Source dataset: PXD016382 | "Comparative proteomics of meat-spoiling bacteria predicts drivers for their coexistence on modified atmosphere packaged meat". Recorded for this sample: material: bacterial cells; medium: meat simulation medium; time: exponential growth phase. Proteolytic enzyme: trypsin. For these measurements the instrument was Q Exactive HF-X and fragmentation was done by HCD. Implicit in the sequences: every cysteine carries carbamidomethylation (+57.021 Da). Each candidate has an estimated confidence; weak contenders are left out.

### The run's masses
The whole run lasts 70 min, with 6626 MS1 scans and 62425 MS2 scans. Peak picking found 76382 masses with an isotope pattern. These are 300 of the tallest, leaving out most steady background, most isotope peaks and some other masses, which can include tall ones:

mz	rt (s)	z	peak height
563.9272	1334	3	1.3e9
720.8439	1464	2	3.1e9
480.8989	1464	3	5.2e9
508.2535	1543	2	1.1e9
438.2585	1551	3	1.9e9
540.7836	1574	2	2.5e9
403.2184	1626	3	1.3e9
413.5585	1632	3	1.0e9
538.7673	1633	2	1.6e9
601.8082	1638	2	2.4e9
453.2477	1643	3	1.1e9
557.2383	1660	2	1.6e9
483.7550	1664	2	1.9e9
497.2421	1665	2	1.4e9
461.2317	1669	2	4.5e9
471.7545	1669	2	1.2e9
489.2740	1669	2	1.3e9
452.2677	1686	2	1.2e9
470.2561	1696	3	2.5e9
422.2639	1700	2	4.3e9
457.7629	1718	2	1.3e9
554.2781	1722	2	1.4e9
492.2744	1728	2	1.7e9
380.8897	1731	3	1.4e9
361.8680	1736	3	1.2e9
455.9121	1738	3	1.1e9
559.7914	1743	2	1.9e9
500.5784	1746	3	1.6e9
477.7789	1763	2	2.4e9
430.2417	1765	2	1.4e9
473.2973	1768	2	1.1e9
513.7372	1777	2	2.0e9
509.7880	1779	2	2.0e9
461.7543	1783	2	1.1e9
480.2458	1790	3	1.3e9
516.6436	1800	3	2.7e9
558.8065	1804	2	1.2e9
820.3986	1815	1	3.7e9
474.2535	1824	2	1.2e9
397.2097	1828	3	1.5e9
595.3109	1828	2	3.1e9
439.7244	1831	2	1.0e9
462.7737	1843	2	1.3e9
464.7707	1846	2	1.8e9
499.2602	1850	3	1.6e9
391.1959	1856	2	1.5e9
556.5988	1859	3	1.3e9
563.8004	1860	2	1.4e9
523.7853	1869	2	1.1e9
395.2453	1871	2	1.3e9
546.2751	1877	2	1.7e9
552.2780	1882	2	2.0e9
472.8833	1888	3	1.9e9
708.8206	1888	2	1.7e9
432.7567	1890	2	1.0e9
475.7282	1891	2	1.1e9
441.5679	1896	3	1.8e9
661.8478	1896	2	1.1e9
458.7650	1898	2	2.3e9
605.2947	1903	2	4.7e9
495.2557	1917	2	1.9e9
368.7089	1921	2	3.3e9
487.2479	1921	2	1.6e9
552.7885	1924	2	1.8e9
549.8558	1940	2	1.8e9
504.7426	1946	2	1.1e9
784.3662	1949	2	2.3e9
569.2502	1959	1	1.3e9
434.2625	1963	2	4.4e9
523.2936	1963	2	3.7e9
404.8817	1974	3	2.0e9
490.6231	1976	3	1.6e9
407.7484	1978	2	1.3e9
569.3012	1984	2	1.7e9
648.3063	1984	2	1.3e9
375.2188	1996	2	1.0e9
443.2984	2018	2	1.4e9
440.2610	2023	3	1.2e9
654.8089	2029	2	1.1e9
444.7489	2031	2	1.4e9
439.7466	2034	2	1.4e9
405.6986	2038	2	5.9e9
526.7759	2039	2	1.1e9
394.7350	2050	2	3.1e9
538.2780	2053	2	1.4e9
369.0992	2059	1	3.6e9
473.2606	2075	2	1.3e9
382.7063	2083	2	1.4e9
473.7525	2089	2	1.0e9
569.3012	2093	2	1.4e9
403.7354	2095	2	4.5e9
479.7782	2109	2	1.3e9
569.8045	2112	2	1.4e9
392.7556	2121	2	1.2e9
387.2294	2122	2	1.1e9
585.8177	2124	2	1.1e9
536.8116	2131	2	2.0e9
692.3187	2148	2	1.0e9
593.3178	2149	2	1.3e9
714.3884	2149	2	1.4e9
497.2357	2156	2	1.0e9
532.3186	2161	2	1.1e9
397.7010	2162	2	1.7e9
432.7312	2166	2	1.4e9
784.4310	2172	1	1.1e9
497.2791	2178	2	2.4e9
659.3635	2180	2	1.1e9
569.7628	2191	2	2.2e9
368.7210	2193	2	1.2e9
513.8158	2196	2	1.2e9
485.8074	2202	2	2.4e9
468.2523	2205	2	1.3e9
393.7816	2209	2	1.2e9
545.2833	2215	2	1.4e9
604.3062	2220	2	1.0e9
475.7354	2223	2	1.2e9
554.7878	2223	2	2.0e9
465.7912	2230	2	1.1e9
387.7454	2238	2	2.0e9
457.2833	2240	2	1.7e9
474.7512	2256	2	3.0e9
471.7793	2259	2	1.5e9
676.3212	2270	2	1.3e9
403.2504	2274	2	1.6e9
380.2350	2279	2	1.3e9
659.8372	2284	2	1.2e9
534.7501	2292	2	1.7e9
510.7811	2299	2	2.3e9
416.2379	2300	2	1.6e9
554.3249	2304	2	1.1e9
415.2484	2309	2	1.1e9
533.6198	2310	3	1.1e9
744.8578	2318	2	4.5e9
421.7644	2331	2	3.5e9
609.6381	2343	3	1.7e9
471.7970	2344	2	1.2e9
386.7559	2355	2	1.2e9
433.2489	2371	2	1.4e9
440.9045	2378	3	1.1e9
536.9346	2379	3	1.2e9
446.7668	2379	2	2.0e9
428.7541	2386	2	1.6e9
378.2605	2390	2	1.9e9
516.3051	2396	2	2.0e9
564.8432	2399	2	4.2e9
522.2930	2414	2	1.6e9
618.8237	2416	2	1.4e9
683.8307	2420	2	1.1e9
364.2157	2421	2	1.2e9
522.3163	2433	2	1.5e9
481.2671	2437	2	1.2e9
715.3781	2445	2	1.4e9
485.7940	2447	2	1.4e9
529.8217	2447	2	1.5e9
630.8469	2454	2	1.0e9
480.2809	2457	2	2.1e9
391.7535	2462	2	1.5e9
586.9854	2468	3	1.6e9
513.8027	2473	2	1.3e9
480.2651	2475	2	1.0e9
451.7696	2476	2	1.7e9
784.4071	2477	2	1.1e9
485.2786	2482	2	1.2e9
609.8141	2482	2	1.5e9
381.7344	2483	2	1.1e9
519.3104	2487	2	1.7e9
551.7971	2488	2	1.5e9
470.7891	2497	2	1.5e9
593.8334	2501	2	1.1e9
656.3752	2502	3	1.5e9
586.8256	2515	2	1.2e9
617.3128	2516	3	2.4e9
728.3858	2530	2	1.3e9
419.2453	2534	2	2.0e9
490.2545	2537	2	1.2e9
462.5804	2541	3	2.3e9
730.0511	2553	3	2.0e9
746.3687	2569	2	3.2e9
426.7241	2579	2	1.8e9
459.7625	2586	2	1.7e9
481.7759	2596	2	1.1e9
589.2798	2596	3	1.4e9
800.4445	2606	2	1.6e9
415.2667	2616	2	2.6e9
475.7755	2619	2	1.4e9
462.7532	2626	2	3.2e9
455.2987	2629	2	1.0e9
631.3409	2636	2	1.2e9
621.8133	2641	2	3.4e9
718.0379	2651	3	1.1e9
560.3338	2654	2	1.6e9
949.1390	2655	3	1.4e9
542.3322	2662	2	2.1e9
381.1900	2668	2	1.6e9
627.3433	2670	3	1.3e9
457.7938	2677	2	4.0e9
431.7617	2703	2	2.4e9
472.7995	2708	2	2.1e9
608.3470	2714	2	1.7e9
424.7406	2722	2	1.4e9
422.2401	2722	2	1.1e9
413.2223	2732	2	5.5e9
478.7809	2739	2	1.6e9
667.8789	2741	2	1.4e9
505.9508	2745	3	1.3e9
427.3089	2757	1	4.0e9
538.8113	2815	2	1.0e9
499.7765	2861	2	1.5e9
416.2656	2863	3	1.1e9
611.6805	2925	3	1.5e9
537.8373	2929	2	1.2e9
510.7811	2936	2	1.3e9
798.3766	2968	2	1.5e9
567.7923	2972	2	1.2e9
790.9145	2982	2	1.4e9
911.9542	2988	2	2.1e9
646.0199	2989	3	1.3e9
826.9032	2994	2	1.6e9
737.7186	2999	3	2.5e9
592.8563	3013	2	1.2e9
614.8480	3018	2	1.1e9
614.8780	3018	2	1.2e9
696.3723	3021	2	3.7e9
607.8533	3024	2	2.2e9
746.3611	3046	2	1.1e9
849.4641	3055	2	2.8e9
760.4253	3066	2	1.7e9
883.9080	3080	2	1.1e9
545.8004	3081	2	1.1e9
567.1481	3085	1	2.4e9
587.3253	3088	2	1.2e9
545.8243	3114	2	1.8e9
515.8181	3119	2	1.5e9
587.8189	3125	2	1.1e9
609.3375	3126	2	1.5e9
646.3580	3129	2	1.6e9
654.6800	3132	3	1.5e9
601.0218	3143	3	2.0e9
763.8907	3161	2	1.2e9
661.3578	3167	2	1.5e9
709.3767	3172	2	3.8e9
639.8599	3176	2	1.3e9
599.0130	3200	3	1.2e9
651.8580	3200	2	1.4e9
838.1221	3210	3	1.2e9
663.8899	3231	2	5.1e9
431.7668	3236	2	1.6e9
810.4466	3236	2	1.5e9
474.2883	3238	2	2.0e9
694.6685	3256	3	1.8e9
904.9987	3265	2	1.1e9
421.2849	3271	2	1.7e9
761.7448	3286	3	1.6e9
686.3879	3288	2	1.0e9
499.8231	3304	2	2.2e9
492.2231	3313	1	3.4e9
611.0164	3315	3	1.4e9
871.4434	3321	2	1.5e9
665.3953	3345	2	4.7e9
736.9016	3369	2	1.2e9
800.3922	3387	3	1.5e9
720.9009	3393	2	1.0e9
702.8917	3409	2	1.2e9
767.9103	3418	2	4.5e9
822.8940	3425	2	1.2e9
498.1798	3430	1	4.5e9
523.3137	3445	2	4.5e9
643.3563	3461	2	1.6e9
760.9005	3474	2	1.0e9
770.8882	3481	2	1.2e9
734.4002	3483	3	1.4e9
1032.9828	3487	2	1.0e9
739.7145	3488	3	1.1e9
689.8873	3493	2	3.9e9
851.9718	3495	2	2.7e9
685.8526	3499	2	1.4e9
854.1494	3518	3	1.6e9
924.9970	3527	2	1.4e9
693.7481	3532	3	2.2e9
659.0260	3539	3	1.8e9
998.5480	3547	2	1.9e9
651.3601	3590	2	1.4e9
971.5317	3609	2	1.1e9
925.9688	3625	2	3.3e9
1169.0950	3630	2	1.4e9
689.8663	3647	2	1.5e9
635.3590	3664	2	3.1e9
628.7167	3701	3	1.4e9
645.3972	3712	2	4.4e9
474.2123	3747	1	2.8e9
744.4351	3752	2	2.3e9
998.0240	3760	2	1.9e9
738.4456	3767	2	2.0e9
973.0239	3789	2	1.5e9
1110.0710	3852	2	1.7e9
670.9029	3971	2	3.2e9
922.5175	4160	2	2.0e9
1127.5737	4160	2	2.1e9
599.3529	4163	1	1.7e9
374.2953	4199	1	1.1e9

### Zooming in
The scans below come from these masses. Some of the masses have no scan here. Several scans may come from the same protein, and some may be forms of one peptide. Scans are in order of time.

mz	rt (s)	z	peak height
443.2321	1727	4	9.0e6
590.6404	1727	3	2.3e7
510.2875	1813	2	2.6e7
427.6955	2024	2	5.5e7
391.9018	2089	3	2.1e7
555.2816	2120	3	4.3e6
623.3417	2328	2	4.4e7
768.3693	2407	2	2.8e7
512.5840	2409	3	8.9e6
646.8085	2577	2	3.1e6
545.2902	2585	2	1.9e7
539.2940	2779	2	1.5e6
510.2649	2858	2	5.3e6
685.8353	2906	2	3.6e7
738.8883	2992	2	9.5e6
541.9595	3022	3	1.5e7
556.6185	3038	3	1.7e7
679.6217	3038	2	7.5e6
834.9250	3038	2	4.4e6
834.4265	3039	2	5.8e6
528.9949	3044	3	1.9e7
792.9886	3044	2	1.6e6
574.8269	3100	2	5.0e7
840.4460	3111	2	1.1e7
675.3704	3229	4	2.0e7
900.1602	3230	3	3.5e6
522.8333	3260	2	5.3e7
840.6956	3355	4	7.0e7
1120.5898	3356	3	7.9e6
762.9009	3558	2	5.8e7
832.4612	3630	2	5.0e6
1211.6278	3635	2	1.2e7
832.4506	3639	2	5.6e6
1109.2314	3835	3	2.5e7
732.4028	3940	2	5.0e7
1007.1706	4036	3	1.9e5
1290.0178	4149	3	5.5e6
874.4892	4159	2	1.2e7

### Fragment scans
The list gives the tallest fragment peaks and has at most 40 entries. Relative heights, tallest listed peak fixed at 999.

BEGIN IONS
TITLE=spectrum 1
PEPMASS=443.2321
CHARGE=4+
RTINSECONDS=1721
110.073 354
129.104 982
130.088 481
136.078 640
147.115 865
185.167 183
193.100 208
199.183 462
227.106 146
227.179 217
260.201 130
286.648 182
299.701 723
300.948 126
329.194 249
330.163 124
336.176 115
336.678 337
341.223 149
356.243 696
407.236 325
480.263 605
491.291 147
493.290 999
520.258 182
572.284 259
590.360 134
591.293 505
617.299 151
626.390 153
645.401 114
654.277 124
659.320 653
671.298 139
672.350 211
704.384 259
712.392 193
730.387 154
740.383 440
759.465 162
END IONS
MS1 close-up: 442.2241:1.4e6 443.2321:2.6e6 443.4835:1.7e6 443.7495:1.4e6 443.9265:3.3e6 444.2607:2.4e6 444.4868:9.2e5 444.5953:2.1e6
Peptide matches:
1) GYHQQGNPEEKEIIK | 0.90
Protein: 4-hydroxy-tetrahydrodipicolinate reductase (dapB, A0AAW9JVA2)
Ion assignments:
493.29: y8²⁺
129.10: y1-H2O
147.12: y1
136.08: imm. Y
130.09: y1-NH3
110.07: imm. H
329.19: y8³⁺
193.10: a2
759.47: y6
671.30: b6
260.20: y2
654.28: b6-NH3
330.16: a3

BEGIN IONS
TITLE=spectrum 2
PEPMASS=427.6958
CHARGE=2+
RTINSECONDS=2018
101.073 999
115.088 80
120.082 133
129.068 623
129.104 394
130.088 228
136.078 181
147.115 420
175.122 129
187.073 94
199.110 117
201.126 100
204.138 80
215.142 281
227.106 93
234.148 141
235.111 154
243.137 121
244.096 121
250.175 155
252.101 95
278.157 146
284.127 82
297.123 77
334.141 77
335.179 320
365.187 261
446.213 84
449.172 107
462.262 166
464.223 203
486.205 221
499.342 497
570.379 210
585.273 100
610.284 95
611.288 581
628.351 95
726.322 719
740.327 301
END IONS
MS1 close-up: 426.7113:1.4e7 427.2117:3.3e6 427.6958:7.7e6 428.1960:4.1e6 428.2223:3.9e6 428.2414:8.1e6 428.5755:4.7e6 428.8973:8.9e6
Peptide matches:
1) GADFEGMK | 0.99
Protein: 4-hydroxy-tetrahydrodipicolinate reductase (dapB, A0AAW9JVA2)
Ion assignments:
101.07: a2
726.32: y6
129.07: b2
611.29: y5
147.12: y1
129.10: y1-H2O
335.18: y3
130.09: y1-NH3
464.22: y4
278.16: y2
120.08: imm. F
244.10: b3
449.17: int DFEG
187.07: int AD
446.21: y4-H2O

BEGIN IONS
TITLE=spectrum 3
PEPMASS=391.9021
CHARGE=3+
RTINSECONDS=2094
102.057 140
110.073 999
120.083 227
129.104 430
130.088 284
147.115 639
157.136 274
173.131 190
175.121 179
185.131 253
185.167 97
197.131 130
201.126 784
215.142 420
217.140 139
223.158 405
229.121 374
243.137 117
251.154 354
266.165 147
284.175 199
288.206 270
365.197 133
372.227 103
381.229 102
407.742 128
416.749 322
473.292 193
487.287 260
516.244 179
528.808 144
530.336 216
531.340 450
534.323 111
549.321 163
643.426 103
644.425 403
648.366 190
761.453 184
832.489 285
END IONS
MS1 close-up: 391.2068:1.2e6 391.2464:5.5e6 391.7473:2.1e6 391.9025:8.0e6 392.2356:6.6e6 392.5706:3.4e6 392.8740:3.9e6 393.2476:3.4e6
Peptide matches:
1) VEIALNHIHK | 0.99
Protein: Sn-glycerol-3-phosphate ABC transporter ATP-binding protein UgpC (ugpC, A0AAW9JZV2)
Ion assignments:
110.07: imm. H
201.13: a2
147.12: y1
129.10: y1-H2O
215.14: int EI-CO
223.16: int HI-CO
229.12: b2
251.15: int HI
416.75: y7²⁺
832.49: y7
130.09: y1-NH3
157.14: int IA-CO
185.13: int IA
284.18: y2
473.29: y8²⁺
648.37: y5
761.45: y6
266.17: y2-H2O
528.81: y9-H2O²⁺
102.06: imm. E
365.20: int LNH
243.14: int EI
534.32: y4
381.23: y6²⁺

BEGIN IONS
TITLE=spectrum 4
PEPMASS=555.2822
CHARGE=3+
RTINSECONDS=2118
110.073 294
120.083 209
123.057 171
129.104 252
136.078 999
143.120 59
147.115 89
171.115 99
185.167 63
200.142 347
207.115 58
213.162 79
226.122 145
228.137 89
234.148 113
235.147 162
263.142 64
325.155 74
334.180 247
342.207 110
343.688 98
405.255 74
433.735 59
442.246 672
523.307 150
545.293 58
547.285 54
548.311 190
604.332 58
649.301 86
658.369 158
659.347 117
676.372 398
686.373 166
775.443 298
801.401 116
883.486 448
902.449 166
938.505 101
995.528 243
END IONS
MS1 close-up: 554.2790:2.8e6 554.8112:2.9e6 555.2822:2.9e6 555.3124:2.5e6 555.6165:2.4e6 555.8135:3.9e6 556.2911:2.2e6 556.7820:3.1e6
Peptide matches:
1) DKQNYLTDYGYRK | 0.99
Protein: GTPase Era (era, A0AAW9JWF4)
Ion assignments:
136.08: imm. Y
129.10: y1-H2O
686.37: y5
902.45: y7
523.31: y4
226.12: b2-H2O
801.40: y6
343.69: y5²⁺
147.12: y1
649.30: b5
325.16: b5²⁺
Likely also present: LGYVQSNISK (2+), giving b2 171.12, y2 234.15, b3 334.18, y5 548.31, y6 676.37, y7 775.44, y8 938.51, y9 995.53

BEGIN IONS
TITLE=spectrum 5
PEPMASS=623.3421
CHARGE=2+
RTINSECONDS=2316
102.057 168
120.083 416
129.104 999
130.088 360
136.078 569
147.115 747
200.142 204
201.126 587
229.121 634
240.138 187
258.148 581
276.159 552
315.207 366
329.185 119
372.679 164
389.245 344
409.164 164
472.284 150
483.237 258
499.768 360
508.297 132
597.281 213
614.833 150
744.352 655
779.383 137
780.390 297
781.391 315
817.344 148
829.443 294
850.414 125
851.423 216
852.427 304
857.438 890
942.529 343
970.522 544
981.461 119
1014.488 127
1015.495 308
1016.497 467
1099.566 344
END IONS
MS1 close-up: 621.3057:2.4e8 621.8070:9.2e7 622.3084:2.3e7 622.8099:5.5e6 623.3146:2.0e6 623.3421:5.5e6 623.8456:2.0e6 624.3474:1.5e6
Peptide matches:
1) RGPGDNFIIEK | 0.99
Protein: GTPase Era (era, A0AAW9JWF4)
Ion assignments:
129.10: y1-H2O
857.44: b8
147.12: y1
744.35: b7
258.15: y2-H2O
276.16: y2
970.52: b9
120.08: imm. F
130.09: y1-NH3
389.25: y3
1099.57: b10
942.53: a9
829.44: a8
483.24: b5
597.28: b6
102.06: imm. E
372.68: b7²⁺
614.83: precursor-NH3²⁺

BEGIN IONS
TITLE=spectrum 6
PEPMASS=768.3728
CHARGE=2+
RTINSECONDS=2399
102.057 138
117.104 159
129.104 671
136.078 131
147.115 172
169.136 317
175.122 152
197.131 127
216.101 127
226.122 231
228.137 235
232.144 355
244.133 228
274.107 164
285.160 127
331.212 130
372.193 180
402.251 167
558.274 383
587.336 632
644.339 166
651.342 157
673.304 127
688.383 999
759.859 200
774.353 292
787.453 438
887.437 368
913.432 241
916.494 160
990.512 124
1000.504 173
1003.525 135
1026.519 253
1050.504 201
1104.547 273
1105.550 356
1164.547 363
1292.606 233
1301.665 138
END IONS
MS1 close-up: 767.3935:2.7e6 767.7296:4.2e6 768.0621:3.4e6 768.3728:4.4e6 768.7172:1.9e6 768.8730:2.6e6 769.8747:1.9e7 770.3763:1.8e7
Compared with scan 4, this peptide measures about 128.09 Da lighter. Moved by the same mass: that scan's y5 to 558.27 (y4 here), y6 to 673.30 (y5 here), y7 to 774.35 (y6 here).
Peptide matches:
1) DKQNYLTDYGYR | 0.99
Protein: GTPase Era (era, A0AAW9JWF4)
Ion assignments:
558.27: y4
887.44: y7
1164.55: y9
774.35: y6
1292.61: y10
226.12: b2-H2O
244.13: b2
1050.50: y8
759.86: precursor-NH3²⁺
372.19: b3
175.12: y1
136.08: imm. Y
673.30: y5
Likely also present: SQNIHTTMITGDSEVTGQAVGR (3+), giving b2 216.10, y2 232.14, y3 331.21, y4 402.25, y6 587.34, y7 688.38, y8 787.45, b8 913.43, y9 916.49, y10 1003.53, b9 1026.52

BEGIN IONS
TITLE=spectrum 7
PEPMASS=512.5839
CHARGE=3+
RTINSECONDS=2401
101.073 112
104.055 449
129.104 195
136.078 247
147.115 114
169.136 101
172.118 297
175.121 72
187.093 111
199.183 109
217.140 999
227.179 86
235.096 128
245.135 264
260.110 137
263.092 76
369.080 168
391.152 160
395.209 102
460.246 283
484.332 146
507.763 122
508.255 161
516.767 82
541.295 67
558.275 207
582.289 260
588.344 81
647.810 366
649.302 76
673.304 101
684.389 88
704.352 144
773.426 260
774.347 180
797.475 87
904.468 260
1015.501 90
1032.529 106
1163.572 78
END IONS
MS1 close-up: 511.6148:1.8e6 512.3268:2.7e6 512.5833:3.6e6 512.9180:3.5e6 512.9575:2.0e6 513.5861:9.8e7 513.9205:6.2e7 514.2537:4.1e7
Same neutral mass as scan 6, at another charge and at about the same time. Shared peaks include that scan's y1, y4, y5 and y6.
Peptide matches:
1) DKQNYLTDYGYR | 0.90
Protein: GTPase Era (era, A0AAW9JWF4)
Ion assignments:
136.08: imm. Y
558.28: y4
774.35: y6
101.07: imm. Q
395.21: y3
673.30: y5
649.30: b5
175.12: y1

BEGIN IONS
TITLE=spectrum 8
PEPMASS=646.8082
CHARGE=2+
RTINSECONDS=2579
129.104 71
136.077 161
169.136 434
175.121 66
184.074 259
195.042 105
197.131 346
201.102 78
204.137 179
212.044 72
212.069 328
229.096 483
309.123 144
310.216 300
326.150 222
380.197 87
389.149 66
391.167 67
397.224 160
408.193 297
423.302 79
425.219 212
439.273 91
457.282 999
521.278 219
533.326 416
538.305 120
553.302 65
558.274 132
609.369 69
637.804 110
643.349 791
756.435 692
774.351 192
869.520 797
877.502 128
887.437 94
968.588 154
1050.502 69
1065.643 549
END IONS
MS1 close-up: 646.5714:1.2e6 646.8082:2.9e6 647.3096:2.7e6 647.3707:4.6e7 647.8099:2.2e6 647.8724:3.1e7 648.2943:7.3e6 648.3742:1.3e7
Compared with scan 7, the neutral mass is about 243.13 Da lighter. Shared peaks include that scan's y1, y4 and y6.
Peptide matches:
1) QNYLTDYGYR | 0.90
Protein: GTPase Era (era, A0AAW9JWF4)
Ion assignments:
774.35: y6
136.08: imm. Y
558.27: y4
637.80: precursor-H2O²⁺
887.44: y7
1050.50: y8
175.12: y1
389.15: b3-NH3
Likely also present: NNPVLIGEPGVGK (2+), giving y2 204.14, b2 229.10, b3 326.15, b4 425.22, y5 457.28, b5 538.31, y7 643.35, y8 756.44, y9 869.52, y10 968.59, y11 1065.64

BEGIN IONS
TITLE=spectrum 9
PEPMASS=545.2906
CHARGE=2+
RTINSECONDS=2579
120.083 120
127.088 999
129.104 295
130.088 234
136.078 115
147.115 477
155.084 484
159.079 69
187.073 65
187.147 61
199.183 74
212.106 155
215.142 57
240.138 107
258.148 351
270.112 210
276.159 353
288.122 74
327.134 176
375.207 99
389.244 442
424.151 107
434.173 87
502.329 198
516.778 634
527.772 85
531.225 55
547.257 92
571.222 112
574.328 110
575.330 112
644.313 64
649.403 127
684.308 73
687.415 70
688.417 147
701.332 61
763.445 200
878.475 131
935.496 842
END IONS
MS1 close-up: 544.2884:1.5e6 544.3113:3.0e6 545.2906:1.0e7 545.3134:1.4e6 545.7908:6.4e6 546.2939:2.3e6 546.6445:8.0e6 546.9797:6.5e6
Compared with scan 5, the neutral mass is about 156.10 Da lighter. The peaks in common include scan 5's y1, y2 and y3. Moved by the same mass: scan 5's b5 to 327.13 (b4 here), b8 to 701.33 (b7 here).
Peptide matches:
1) GPGDNFIIEK | 0.99
Protein: GTPase Era (era, A0AAW9JWF4)
Ion assignments:
127.09: a2
935.50: y8
516.78: y9²⁺
155.08: b2
147.12: y1
389.24: y3
276.16: y2
258.15: y2-H2O
129.10: y1-H2O
130.09: y1-NH3
270.11: int PGD
763.45: y6
502.33: y4
327.13: b4
212.11: b3
878.48: y7
649.40: y5
120.08: imm. F
571.22: b6-NH3
424.15: b5-NH3
375.21: int NFI
434.17: int GDNF
684.31: b7-NH3
644.31: int PGDNFI
701.33: b7
531.23: int PGDNF

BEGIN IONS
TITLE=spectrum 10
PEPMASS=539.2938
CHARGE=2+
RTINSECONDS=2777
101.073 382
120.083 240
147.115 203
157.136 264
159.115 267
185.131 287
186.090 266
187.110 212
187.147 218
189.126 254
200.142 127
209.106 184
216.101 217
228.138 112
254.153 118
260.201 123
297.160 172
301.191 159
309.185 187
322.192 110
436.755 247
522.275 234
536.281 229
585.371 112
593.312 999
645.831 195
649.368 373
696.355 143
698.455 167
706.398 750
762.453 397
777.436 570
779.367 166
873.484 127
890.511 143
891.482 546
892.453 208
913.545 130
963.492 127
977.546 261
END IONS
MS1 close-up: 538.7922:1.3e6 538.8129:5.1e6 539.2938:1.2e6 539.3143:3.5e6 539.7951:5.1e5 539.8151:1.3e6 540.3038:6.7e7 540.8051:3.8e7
Peptide matches: not identified

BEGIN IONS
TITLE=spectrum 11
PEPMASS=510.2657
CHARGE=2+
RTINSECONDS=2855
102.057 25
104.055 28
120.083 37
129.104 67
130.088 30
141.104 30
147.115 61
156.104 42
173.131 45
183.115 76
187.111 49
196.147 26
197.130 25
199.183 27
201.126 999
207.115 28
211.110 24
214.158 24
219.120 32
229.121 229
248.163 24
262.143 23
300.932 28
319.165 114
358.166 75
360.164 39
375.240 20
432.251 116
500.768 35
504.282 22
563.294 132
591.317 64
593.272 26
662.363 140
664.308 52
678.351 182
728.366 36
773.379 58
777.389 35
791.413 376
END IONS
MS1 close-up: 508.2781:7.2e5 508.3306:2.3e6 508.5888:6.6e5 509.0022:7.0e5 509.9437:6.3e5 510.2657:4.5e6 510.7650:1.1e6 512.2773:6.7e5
Peptide matches:
1) DIEVMLGDK | 0.99
Protein: GTPase Era (era, A0AAW9JWF4)
Ion assignments:
201.13: a2
791.41: y7
229.12: b2
662.36: y6
563.29: y5
432.25: y4
319.17: y3
358.17: b3
129.10: y1-H2O
147.12: y1
360.16: int EVM
130.09: y1-NH3
104.06: imm. M
102.06: imm. E
211.11: b2-H2O
262.14: y2

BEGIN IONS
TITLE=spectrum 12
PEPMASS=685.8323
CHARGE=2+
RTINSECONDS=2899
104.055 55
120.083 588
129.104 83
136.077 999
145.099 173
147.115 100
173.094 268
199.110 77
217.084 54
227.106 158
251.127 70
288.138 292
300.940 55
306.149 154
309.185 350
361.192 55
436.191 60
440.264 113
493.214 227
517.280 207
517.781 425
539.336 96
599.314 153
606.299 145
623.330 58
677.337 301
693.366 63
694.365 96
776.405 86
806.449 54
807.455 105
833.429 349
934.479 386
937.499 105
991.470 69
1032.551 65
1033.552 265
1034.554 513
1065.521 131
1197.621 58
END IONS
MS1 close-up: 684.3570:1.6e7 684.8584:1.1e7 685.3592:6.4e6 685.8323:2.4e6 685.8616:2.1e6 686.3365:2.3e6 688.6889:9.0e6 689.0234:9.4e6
Peptide matches:
1) ASFMTGVALGCEK | 0.99
Protein: 4-hydroxy-tetrahydrodipicolinate reductase (dapB, A0AAW9JVA2)
Ion assignments:
120.08: imm. F
934.48: y9
833.43: y8
677.34: y6
288.14: b3-H2O
493.21: y4
306.15: b3
606.30: y5
1065.52: y10
147.12: y1
776.41: y7
129.10: y1-H2O
436.19: y3
104.06: imm. M

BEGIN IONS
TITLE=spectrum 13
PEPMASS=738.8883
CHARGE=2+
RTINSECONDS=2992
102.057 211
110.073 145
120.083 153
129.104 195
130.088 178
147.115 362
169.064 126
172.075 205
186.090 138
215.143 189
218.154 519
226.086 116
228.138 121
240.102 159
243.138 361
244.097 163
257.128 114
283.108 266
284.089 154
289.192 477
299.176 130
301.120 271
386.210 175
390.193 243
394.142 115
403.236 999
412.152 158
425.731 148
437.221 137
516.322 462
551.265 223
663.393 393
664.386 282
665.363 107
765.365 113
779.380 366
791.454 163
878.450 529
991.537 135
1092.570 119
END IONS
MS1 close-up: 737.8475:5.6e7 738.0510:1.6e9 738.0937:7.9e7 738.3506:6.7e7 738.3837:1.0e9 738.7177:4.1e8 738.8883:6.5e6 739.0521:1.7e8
Peptide matches: unknown

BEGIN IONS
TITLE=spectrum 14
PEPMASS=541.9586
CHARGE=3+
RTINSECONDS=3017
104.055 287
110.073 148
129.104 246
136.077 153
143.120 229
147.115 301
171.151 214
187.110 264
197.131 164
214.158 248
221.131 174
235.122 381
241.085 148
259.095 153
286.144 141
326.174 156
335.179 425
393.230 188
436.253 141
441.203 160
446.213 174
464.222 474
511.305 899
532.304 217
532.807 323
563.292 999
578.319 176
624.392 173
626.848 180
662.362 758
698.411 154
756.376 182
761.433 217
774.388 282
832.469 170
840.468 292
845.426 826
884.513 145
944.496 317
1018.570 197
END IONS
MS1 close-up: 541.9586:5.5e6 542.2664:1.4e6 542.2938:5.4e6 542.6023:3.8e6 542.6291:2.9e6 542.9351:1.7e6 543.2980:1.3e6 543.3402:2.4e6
Peptide matches:
1) EEIPHSVAVVVEGMK | 0.99
Protein: GTPase Era (era, A0AAW9JWF4)
Ion assignments:
563.29: y5
845.43: b8-H2O
662.36: y6
464.22: y4
335.18: y3
235.12: int PH
944.50: b9-H2O
147.12: y1
104.06: imm. M
774.39: b7-H2O
187.11: int SV
129.10: y1-H2O
761.43: y7
1018.57: y10
626.85: y12²⁺
578.32: y11²⁺
446.21: y4-H2O
832.47: y8
259.10: b2
110.07: imm. H
241.09: b2-H2O
286.14: int VEG

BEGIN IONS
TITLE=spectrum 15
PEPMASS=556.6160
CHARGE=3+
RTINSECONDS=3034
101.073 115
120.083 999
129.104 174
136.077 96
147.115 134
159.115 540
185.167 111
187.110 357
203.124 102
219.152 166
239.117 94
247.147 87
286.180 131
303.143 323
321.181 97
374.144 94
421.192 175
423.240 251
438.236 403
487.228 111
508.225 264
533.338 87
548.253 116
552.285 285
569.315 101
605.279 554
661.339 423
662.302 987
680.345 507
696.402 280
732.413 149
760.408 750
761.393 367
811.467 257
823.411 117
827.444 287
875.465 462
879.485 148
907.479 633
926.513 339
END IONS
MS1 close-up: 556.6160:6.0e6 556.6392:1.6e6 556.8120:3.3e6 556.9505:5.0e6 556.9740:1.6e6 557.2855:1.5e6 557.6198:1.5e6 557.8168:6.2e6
Peptide matches:
1) DREFIVFVGPSGCGK | 0.90
Protein: Sn-glycerol-3-phosphate ABC transporter ATP-binding protein UgpC (ugpC, A0AAW9JZV2)
Ion assignments:
120.08: imm. F
662.30: y7
760.41: b6
907.48: b7
605.28: y6
661.34: b5
187.11: y2-NH3
303.14: y6²⁺
552.29: y11-NH3²⁺
508.23: y5
421.19: y4
129.10: y1-H2O
219.15: int VF-CO
732.41: a6
879.49: a7
147.12: y1
548.25: b4
247.15: int VF
Likely also present: SVVMYVLSSK (2+), giving b3 286.18, y3 321.18, y5 533.34, y6 696.40, y7 827.44, y8 926.51

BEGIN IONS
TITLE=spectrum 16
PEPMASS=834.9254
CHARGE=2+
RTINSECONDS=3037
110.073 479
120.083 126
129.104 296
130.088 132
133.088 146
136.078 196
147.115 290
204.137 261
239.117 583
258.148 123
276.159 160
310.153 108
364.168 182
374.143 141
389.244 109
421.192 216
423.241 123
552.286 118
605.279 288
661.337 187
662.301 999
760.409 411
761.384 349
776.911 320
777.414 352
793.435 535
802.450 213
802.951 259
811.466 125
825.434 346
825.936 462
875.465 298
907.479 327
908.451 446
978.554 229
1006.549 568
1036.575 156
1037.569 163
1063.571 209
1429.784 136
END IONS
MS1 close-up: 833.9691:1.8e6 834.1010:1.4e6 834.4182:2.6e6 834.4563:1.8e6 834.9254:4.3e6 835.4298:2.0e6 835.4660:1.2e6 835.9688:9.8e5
Peptide matches:
1) DREFIVFVGPSGCGK selected as M+1 | 0.99
Protein: Sn-glycerol-3-phosphate ABC transporter ATP-binding protein UgpC (ugpC, A0AAW9JZV2)
Ion assignments:
662.30: y7
1006.55: b8
760.41: b6
777.41: y14²⁺+i
907.48: b7
776.91: y14²⁺
129.10: y1-H2O
147.12: y1
605.28: y6
204.14: y2
978.55: a8
421.19: y4
1063.57: b9
661.34: b5
364.17: y3
130.09: y1-NH3
120.08: imm. F
552.29: y11-NH3²⁺

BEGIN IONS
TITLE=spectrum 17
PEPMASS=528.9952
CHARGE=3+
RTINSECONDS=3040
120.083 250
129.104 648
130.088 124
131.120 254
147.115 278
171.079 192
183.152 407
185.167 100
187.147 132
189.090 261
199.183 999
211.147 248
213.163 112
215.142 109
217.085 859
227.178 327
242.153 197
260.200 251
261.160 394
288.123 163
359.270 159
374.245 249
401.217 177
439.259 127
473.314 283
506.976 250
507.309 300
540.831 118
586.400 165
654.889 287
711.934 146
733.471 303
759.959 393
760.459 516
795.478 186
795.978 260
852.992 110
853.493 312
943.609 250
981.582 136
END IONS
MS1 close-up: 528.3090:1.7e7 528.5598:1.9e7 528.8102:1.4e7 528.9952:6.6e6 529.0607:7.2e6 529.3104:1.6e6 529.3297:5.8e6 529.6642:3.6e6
Peptide matches:
1) LQGNKTPIFLVINK | 0.99
Protein: GTPase Era (era, A0AAW9JWF4)
Ion assignments:
129.10: y1-H2O
261.16: y2
733.47: y6
473.31: y4
147.12: y1
120.08: imm. F
943.61: y8
374.25: y3
242.15: b2
401.22: int GNKT
586.40: y5
130.09: y1-NH3

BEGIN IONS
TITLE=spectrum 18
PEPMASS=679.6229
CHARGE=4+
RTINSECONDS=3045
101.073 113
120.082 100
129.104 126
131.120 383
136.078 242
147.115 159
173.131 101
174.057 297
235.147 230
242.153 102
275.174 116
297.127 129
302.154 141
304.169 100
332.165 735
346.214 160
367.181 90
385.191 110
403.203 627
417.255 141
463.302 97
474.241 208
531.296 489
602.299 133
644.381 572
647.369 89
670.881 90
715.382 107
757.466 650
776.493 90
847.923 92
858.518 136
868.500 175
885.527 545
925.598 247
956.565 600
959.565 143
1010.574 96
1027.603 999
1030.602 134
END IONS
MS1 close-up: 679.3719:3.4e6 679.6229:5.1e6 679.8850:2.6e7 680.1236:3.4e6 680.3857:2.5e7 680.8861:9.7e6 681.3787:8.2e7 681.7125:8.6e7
Peptide matches: unidentified

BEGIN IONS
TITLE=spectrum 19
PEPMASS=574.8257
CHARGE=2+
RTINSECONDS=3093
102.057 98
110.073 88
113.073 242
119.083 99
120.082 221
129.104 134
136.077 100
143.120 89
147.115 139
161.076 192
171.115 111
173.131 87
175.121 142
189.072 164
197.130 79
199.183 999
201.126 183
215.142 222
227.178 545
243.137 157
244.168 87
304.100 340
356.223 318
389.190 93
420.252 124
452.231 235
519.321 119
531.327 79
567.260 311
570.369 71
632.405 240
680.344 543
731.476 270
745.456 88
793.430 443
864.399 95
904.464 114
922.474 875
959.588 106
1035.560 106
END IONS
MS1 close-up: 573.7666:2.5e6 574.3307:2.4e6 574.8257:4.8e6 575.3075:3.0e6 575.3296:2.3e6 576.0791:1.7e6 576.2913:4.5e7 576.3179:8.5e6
Peptide matches:
1) LLEIIDNYR | 0.99
Protein: GTPase Era (era, A0AAW9JWF4)
Ion assignments:
199.18: a2
922.47: y7
227.18: b2
680.34: y5
793.43: y6
356.22: b3
567.26: y4
452.23: y3
215.14: int LE-CO
243.14: int LE
175.12: y1
904.46: y7-H2O
1035.56: y8
136.08: imm. Y
102.06: imm. E
Likely also present: GMDIVIVTTAK (2+), giving y1 147.12, b2 189.07, b3 304.10, y4 420.25, y5 519.32, y6 632.41, y7 731.48, y9 959.59

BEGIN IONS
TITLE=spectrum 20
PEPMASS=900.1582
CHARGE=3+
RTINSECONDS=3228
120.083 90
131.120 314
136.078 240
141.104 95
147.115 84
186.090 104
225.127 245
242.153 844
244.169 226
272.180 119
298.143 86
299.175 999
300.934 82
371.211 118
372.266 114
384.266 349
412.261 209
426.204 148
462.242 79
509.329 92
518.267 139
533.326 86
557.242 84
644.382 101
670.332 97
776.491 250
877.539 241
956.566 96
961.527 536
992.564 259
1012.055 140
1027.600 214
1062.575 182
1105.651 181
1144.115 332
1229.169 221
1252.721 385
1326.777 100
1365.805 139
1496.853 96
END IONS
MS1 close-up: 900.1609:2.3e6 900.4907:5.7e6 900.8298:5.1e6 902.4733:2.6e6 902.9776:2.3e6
Peptide matches:
1) IQGIYTTPEAQMIFIDTPGIHKPK | 0.99
Protein: GTPase Era (era, A0AAW9JWF4)
Ion assignments:
299.18: b3
242.15: b2
961.53: y17²⁺
1252.72: y11
384.27: a4
1144.12: y20²⁺
992.56: y9
776.49: y7
225.13: b2-NH3
877.54: y8
136.08: imm. Y
244.17: y2
1229.17: y22²⁺
412.26: b4
1062.58: y19²⁺
1105.65: y10
426.20: int PEAQ
1012.06: y18²⁺
1365.81: y12
372.27: y3
186.09: int QG
670.33: int PEAQMI
1496.85: y13
509.33: y4
120.08: imm. F
298.14: int PEA
533.33: int PGIHK
147.12: y1
462.24: int QGIY

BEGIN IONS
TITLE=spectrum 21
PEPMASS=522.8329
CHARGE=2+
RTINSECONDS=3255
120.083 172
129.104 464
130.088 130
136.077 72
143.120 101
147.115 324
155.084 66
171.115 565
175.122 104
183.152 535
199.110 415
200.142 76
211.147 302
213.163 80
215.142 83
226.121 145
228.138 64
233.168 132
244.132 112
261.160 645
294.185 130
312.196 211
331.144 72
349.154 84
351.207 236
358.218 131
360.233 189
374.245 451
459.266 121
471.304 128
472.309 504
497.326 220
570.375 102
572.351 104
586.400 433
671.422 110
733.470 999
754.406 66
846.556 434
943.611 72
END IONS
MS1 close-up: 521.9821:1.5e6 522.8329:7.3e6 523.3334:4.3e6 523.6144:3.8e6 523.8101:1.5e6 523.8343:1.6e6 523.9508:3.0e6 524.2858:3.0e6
Compared with scan 17, the neutral mass is about 540.31 Da lighter. The peaks in common include scan 17's y1, y2, y3, y5, y6 and y8.
Peptide matches:
1) TPIFLVINK | 0.99
Protein: GTPase Era (era, A0AAW9JWF4)
Ion assignments:
733.47: y6
261.16: y2
171.12: a2
183.15: int PI-CO
472.31: y8²⁺
129.10: y1-H2O
374.25: y3
846.56: y7
586.40: y5
199.11: b2
147.12: y1
211.15: int PI
312.20: b3
360.23: int FLV
120.08: imm. F
358.22: int PIF
130.09: y1-NH3
294.19: b3-H2O
471.30: int PIFL
459.27: b4
244.13: y2-NH3
671.42: b6
572.35: b5
570.38: int PIFLV
213.16: int LV
200.14: int IN-CO
943.61: y8
228.14: int IN

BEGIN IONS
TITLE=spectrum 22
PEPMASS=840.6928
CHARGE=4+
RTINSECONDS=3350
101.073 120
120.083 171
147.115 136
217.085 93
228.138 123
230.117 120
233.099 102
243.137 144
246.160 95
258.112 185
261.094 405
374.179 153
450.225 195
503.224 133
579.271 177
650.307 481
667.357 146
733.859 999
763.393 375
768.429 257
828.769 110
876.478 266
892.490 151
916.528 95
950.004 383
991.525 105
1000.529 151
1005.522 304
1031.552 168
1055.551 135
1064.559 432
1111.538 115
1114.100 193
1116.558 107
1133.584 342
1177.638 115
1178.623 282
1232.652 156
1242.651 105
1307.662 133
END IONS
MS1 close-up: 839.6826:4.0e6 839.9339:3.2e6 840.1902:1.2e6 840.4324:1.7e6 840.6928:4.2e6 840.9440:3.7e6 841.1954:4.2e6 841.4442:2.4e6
Peptide matches:
1) FAIEHGIRPVVGTTGFTDTQVQELIAESSEK | 0.90
Protein: 4-hydroxy-tetrahydrodipicolinate reductase (dapB, A0AAW9JVA2)
Ion assignments:
650.31: y6
1064.56: b20²⁺
950.00: b18²⁺
763.39: y7
1133.58: y10
1005.52: y9
876.48: y8
768.43: b15²⁺
450.23: y4
1114.10: b21²⁺
258.11: int QE
579.27: y5
120.08: imm. F
1232.65: y11
892.49: b17²⁺
1000.53: b19²⁺
667.36: b19³⁺
243.14: int IE
147.12: y1
1055.55: b20-H2O²⁺
228.14: int QV
101.07: imm. Q
230.12: int TQ
828.77: b23³⁺
1116.56: y10-NH3
991.53: b19-H2O²⁺
1242.65: b23²⁺
217.09: int TD

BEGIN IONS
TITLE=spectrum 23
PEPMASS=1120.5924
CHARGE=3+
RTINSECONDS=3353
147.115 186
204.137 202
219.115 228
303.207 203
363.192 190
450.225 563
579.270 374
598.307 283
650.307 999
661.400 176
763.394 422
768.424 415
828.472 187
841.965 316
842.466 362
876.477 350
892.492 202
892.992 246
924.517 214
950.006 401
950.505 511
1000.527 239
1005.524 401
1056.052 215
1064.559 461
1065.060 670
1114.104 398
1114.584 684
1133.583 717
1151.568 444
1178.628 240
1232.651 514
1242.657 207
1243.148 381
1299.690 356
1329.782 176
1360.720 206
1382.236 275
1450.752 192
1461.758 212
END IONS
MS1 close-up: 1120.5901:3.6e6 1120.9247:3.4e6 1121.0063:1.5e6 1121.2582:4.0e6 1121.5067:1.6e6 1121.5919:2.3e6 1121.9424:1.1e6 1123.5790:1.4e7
Same neutral mass as scan 22, in a different charge state and at about the same time. The peaks in common include scan 22's y4, y5, y6, y7, y8, y9, y10 and y11.
Peptide matches:
1) FAIEHGIRPVVGTTGFTDTQVQELIAESSEK | 0.99
Protein: 4-hydroxy-tetrahydrodipicolinate reductase (dapB, A0AAW9JVA2)
Ion assignments:
650.31: y6
1133.58: y10
1114.58: precursor-H2O³⁺
1065.06: b20²⁺+i
450.23: y4
1232.65: y11
950.51: b18²⁺+i
1064.56: b20²⁺
763.39: y7
768.42: b15²⁺
950.01: b18²⁺
1005.52: y9
1114.10: b21²⁺
1243.15: b23²⁺+i
579.27: y5
842.47: b16²⁺+i
876.48: y8
841.97: b16²⁺
598.31: b5
1382.24: b26-H2O²⁺
892.99: b17²⁺+i
1000.53: b19²⁺
219.12: b2
1056.05: b20-NH3²⁺
924.52: b8
1461.76: y13
1242.66: b23²⁺
1360.72: y12
892.49: b17²⁺
363.19: y3
147.12: y1

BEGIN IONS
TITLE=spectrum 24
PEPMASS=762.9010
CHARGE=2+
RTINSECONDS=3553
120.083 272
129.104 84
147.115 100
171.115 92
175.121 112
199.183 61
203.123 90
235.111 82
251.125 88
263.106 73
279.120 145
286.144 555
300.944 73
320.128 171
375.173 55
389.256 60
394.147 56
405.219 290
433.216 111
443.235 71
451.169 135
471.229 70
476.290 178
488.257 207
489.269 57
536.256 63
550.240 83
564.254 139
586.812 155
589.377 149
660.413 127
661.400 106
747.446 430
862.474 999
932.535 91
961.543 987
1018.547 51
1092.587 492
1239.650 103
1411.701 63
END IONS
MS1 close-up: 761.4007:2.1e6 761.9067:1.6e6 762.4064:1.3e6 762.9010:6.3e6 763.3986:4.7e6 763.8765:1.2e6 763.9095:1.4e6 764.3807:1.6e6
Peptide matches:
1) LGDFMVDSALSTLR | 0.99
Protein: GTPase Era (era, A0AAW9JWF4)
Ion assignments:
862.47: y8
961.54: y9
286.14: b3
1092.59: y10
747.45: y7
405.22: a4
120.08: imm. F
476.29: y4
320.13: int GDF
589.38: y5
279.12: int FM
564.25: b5
451.17: int GDFM
660.41: y6
175.12: y1
433.22: b4
1239.65: y11
171.12: b2
251.13: int FM-CO
235.11: int DF-CO
263.11: int DF
1411.70: y13
389.26: y3
394.15: int DFM

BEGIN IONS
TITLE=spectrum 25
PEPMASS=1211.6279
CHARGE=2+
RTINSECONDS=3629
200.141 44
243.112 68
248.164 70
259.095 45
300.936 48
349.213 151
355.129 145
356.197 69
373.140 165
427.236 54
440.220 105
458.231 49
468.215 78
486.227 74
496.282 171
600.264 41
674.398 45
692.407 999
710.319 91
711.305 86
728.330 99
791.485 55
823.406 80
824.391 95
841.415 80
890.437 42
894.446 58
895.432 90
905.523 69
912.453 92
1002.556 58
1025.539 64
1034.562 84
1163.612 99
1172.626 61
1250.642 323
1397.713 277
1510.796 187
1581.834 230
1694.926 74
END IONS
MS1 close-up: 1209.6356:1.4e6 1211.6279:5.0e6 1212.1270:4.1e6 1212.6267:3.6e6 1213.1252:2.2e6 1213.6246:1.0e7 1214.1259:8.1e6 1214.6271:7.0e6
Peptide matches:
1) EENINQLALFSEENVPVFTTK | 0.99
Protein: 4-hydroxy-tetrahydrodipicolinate reductase (dapB, A0AAW9JVA2)
Ion assignments:
692.41: y6
1250.64: y11
1397.71: y12
1581.83: y14
1510.80: y13
496.28: y4
373.14: b3
349.21: y3
355.13: b3-H2O
440.22: int ENVP
728.33: b6
1163.61: y10
824.39: b7-NH3
912.45: b8
710.32: b6-H2O
895.43: b8-NH3
711.31: b6-NH3
1034.56: y9
841.42: b7
823.41: b7-H2O
468.22: b4-H2O
1694.93: y15
486.23: b4
248.16: y2
356.20: int INQ
905.52: y8
243.11: int NQ
1025.54: b9
894.45: b8-H2O
427.24: int NQLA
458.23: a4
259.10: b2
674.40: y6-H2O
600.26: b5

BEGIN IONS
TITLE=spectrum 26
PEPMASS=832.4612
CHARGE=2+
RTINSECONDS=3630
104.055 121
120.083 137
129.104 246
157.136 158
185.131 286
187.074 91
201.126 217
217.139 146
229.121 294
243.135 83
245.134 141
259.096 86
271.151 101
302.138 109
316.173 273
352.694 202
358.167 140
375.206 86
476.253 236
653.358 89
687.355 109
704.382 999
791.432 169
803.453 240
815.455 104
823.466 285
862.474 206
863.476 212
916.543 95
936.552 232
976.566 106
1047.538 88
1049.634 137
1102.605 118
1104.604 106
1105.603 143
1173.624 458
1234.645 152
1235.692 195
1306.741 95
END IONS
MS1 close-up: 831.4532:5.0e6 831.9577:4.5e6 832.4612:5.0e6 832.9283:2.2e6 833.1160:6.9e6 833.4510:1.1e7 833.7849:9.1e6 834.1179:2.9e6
Peptide matches:
1) VEEAGEILGLTEYLK | 0.90
Protein: Sn-glycerol-3-phosphate ABC transporter ATP-binding protein UgpC (ugpC, A0AAW9JZV2)
Ion assignments:
229.12: b2
823.47: y7
129.10: y1-H2O
936.55: y8
201.13: a2
1235.69: y11
358.17: b3
1049.63: y9
1306.74: y12
653.36: y5
Likely also present: AIMLEEIATTITNNK (2+), giving b2 185.13, b3 316.17, y3 375.21, y4 476.25, y7 791.43, y8 862.47, y10 1104.60

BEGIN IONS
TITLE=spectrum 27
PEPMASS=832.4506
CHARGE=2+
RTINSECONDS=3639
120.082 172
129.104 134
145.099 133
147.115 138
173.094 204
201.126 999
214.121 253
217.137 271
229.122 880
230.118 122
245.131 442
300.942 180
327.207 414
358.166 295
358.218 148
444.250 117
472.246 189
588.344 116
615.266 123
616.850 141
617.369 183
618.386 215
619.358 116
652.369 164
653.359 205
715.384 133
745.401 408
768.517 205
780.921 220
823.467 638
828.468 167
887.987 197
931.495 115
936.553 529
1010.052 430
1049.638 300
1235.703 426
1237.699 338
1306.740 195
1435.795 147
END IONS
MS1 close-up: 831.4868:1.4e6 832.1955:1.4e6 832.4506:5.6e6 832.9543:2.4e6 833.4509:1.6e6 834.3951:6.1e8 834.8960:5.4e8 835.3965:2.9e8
The same precursor as scan 26 and at about the same time. The peaks in common include scan 26's b2, b3, y5, y7, y8, y9, y11 and y12.
Peptide matches:
1) VEEAGEILGLTEYLK | 0.90
Protein: Sn-glycerol-3-phosphate ABC transporter ATP-binding protein UgpC (ugpC, A0AAW9JZV2)
Ion assignments:
201.13: a2
229.12: b2
823.47: y7
936.55: y8
1235.70: y11
1049.64: y9
358.17: b3
653.36: y5
1306.74: y12
1435.80: y13
147.12: y1
129.10: y1-H2O
615.27: b6

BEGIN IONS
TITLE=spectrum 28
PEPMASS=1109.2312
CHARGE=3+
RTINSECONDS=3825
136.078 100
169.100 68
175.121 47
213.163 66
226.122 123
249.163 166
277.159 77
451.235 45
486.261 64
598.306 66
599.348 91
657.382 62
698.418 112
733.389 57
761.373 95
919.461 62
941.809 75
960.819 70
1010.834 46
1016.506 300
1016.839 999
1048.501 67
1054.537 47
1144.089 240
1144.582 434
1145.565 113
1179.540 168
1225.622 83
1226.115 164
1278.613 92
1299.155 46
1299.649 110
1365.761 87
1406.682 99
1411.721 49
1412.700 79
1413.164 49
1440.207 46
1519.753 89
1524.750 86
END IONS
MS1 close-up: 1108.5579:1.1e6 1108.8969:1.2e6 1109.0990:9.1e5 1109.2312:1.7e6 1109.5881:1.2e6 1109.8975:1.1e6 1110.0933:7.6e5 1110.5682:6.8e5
Peptide matches:
1) YLPAGPQFYPEDQVTDHPEYFIVSELIR selected as M+2 | 0.60
Protein: GTPase Era (era, A0AAW9JWF4), if the peptide is right
Ion assignments:
1016.84: y26³⁺+i
1144.58: y19²⁺+i
1016.51: y26³⁺
1144.09: y19²⁺
249.16: a2
1226.12: y20²⁺+i
698.42: y6-H2O
1299.65: y21²⁺+i
136.08: imm. Y
1365.76: y11
1225.62: y20²⁺
277.16: b2
1411.72: y23²⁺
175.12: y1
1299.16: y21²⁺
1440.21: y24²⁺

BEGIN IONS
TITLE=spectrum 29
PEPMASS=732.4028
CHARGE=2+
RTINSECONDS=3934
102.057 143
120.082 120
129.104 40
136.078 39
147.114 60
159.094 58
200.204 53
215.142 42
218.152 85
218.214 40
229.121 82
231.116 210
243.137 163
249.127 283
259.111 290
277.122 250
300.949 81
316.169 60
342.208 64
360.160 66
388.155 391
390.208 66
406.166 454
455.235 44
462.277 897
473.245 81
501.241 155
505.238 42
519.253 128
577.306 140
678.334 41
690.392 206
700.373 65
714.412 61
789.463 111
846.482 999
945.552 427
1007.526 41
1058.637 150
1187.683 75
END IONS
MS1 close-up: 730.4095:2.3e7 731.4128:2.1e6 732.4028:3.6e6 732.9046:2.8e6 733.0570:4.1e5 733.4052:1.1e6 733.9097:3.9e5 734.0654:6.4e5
Peptide matches:
1) EFELVGVLDPFAK | 0.99
Protein: 4-hydroxy-tetrahydrodipicolinate reductase (dapB, A0AAW9JVA2)
Ion assignments:
846.48: y8
462.28: y4
406.17: b3
945.55: y9
388.16: b3-H2O
259.11: b2-H2O
249.13: a2
277.12: b2
690.39: y6
243.14: int EL
501.24: b4-H2O
1058.64: y10
102.06: a1
577.31: y5
519.25: b4
120.08: imm. F
789.46: y7
218.15: y2
229.12: int LD
473.25: int LDPF
1187.68: y11
360.16: int DPF
390.21: int FEL
342.21: int ELV
147.11: y1
316.17: int PFA
215.14: int EL-CO
129.10: y1-H2O

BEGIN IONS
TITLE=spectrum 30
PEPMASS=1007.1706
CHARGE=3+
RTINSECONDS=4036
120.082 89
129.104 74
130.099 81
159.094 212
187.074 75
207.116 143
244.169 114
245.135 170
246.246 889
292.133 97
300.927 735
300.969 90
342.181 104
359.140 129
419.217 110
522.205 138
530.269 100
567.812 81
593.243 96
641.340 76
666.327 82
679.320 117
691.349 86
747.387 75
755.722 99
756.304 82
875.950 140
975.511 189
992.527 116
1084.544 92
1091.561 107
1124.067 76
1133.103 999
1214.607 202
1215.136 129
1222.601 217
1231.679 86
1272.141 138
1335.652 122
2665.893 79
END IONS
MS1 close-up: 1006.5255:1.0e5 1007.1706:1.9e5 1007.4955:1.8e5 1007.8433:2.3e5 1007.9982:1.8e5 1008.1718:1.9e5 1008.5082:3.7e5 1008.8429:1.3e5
Peptide matches: no confident match

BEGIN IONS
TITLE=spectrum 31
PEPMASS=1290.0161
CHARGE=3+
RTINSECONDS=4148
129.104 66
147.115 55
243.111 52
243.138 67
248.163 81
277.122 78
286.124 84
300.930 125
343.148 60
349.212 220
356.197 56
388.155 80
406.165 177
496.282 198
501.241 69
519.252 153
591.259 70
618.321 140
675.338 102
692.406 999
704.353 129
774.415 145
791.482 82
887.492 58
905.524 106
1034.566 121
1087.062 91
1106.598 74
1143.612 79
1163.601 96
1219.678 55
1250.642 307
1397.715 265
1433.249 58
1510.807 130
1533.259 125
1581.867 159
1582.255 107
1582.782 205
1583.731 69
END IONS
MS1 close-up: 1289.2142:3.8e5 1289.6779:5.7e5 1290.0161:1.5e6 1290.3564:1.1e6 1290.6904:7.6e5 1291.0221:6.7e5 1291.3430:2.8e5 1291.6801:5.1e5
Peptide matches:
1) EFELVGVLDPFAKEENINQLALFSEENVPVFTTK selected as M+1 | 0.99
Protein: 4-hydroxy-tetrahydrodipicolinate reductase (dapB, A0AAW9JVA2)
Ion assignments:
692.41: y6
1250.64: y11
1397.72: y12
349.21: y3
496.28: y4
406.17: b3
519.25: b4
774.42: b7
618.32: b5
1510.81: y13
1034.57: y9
905.52: y8
675.34: b6
1163.60: y10
1087.06: b19²⁺
791.48: y7
248.16: y2
388.16: b3-H2O
1143.61: b20²⁺
277.12: b2
501.24: b4-H2O
243.14: int EL
129.10: y1-H2O
1433.25: y25²⁺
887.49: b8
356.20: int INQ
147.12: y1
243.11: int NQ

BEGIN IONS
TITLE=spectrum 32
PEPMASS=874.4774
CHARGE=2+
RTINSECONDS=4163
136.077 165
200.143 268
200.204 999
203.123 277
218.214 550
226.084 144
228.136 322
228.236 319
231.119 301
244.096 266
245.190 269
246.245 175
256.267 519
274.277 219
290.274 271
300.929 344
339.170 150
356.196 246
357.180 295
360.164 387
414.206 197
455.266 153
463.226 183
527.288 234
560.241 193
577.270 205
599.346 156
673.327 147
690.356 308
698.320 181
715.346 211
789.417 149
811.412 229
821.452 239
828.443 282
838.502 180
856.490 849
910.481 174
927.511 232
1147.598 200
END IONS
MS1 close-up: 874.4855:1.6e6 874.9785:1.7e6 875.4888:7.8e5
Peptide matches:
1) VMELNQLVYGLENLL | 0.99
Protein: 4-hydroxy-tetrahydrodipicolinate reductase (dapB, A0AAW9JVA2)
Ion assignments:
360.16: b3
231.12: b2
357.18: int ELN
828.44: b7
203.12: a2
245.19: y2
356.20: int LNQ
821.45: y7
927.51: b8
811.41: b7-NH3
1147.60: b10
414.21: int GLEN
463.23: int YGLE
910.48: b8-NH3
136.08: imm. Y
455.27: int NQLV
339.17: int ELN-H2O

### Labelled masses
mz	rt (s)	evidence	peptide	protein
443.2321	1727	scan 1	GYHQQGNPEEKEIIK	dapB
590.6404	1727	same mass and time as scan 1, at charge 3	GYHQQGNPEEKEIIK	dapB
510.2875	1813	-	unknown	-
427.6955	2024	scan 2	GADFEGMK	dapB
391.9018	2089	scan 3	VEIALNHIHK	ugpC
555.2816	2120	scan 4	DKQNYLTDYGYRK	era
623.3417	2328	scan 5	RGPGDNFIIEK	era
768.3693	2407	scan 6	DKQNYLTDYGYR	era
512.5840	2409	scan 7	DKQNYLTDYGYR	era
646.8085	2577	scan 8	QNYLTDYGYR	era
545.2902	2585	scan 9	GPGDNFIIEK	era
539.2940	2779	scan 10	unknown	-
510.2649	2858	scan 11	DIEVMLGDK	era
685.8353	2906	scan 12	ASFMTGVALGCEK	dapB
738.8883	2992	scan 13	unknown	-
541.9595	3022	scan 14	EEIPHSVAVVVEGMK	era
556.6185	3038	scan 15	DREFIVFVGPSGCGK	ugpC
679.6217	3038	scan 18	unknown	-
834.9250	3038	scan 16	DREFIVFVGPSGCGK selected as M+1	ugpC
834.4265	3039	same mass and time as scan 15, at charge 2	DREFIVFVGPSGCGK	ugpC
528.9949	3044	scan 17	LQGNKTPIFLVINK	era
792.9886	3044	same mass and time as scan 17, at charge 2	LQGNKTPIFLVINK	era
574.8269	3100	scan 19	LLEIIDNYR	era
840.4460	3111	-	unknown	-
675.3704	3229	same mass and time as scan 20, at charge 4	IQGIYTTPEAQMIFIDTPGIHKPK	era
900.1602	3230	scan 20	IQGIYTTPEAQMIFIDTPGIHKPK	era
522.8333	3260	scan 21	TPIFLVINK	era
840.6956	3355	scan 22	FAIEHGIRPVVGTTGFTDTQVQELIAESSEK	dapB
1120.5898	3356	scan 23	FAIEHGIRPVVGTTGFTDTQVQELIAESSEK	dapB
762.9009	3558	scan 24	LGDFMVDSALSTLR	era
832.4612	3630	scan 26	VEEAGEILGLTEYLK	ugpC
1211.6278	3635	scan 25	EENINQLALFSEENVPVFTTK	dapB
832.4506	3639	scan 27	VEEAGEILGLTEYLK	ugpC
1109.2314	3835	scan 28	YLPAGPQFYPEDQVTDHPEYFIVSELIR selected as M+2 (uncertain)	era, if the peptide is right
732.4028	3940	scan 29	EFELVGVLDPFAK	dapB
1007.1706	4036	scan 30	unknown	-
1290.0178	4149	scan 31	EFELVGVLDPFAKEENINQLALFSEENVPVFTTK selected as M+1	dapB
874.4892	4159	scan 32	VMELNQLVYGLENLL	dapB

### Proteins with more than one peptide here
- Scans 1, 2, 12, 22, 23, 25, 29, 31 and 32: 8 peptides of 4-hydroxy-tetrahydrodipicolinate reductase (dapB, A0AAW9JVA2). These scans cover residues 26-59, 86-116, 177-191, 195-202 and 236-263 of its 263 residues.
- Scans 3, 15, 16, 26 and 27: 3 peptides of Sn-glycerol-3-phosphate ABC transporter ATP-binding protein UgpC (ugpC, A0AAW9JZV2). These scans cover residues 2-11, 30-44 and 116-130 of its 368 residues.
- Scans 4, 5, 6, 7, 8, 9, 11, 14, 17, 19, 20, 21 and 24: 12 peptides of GTPase Era (era, A0AAW9JWF4). These scans cover residues 45-68, 71-84, 99-123, 132-140, 205-219, 261-269 and 284-296 of its 299 residues. Scan 28 may belong here too.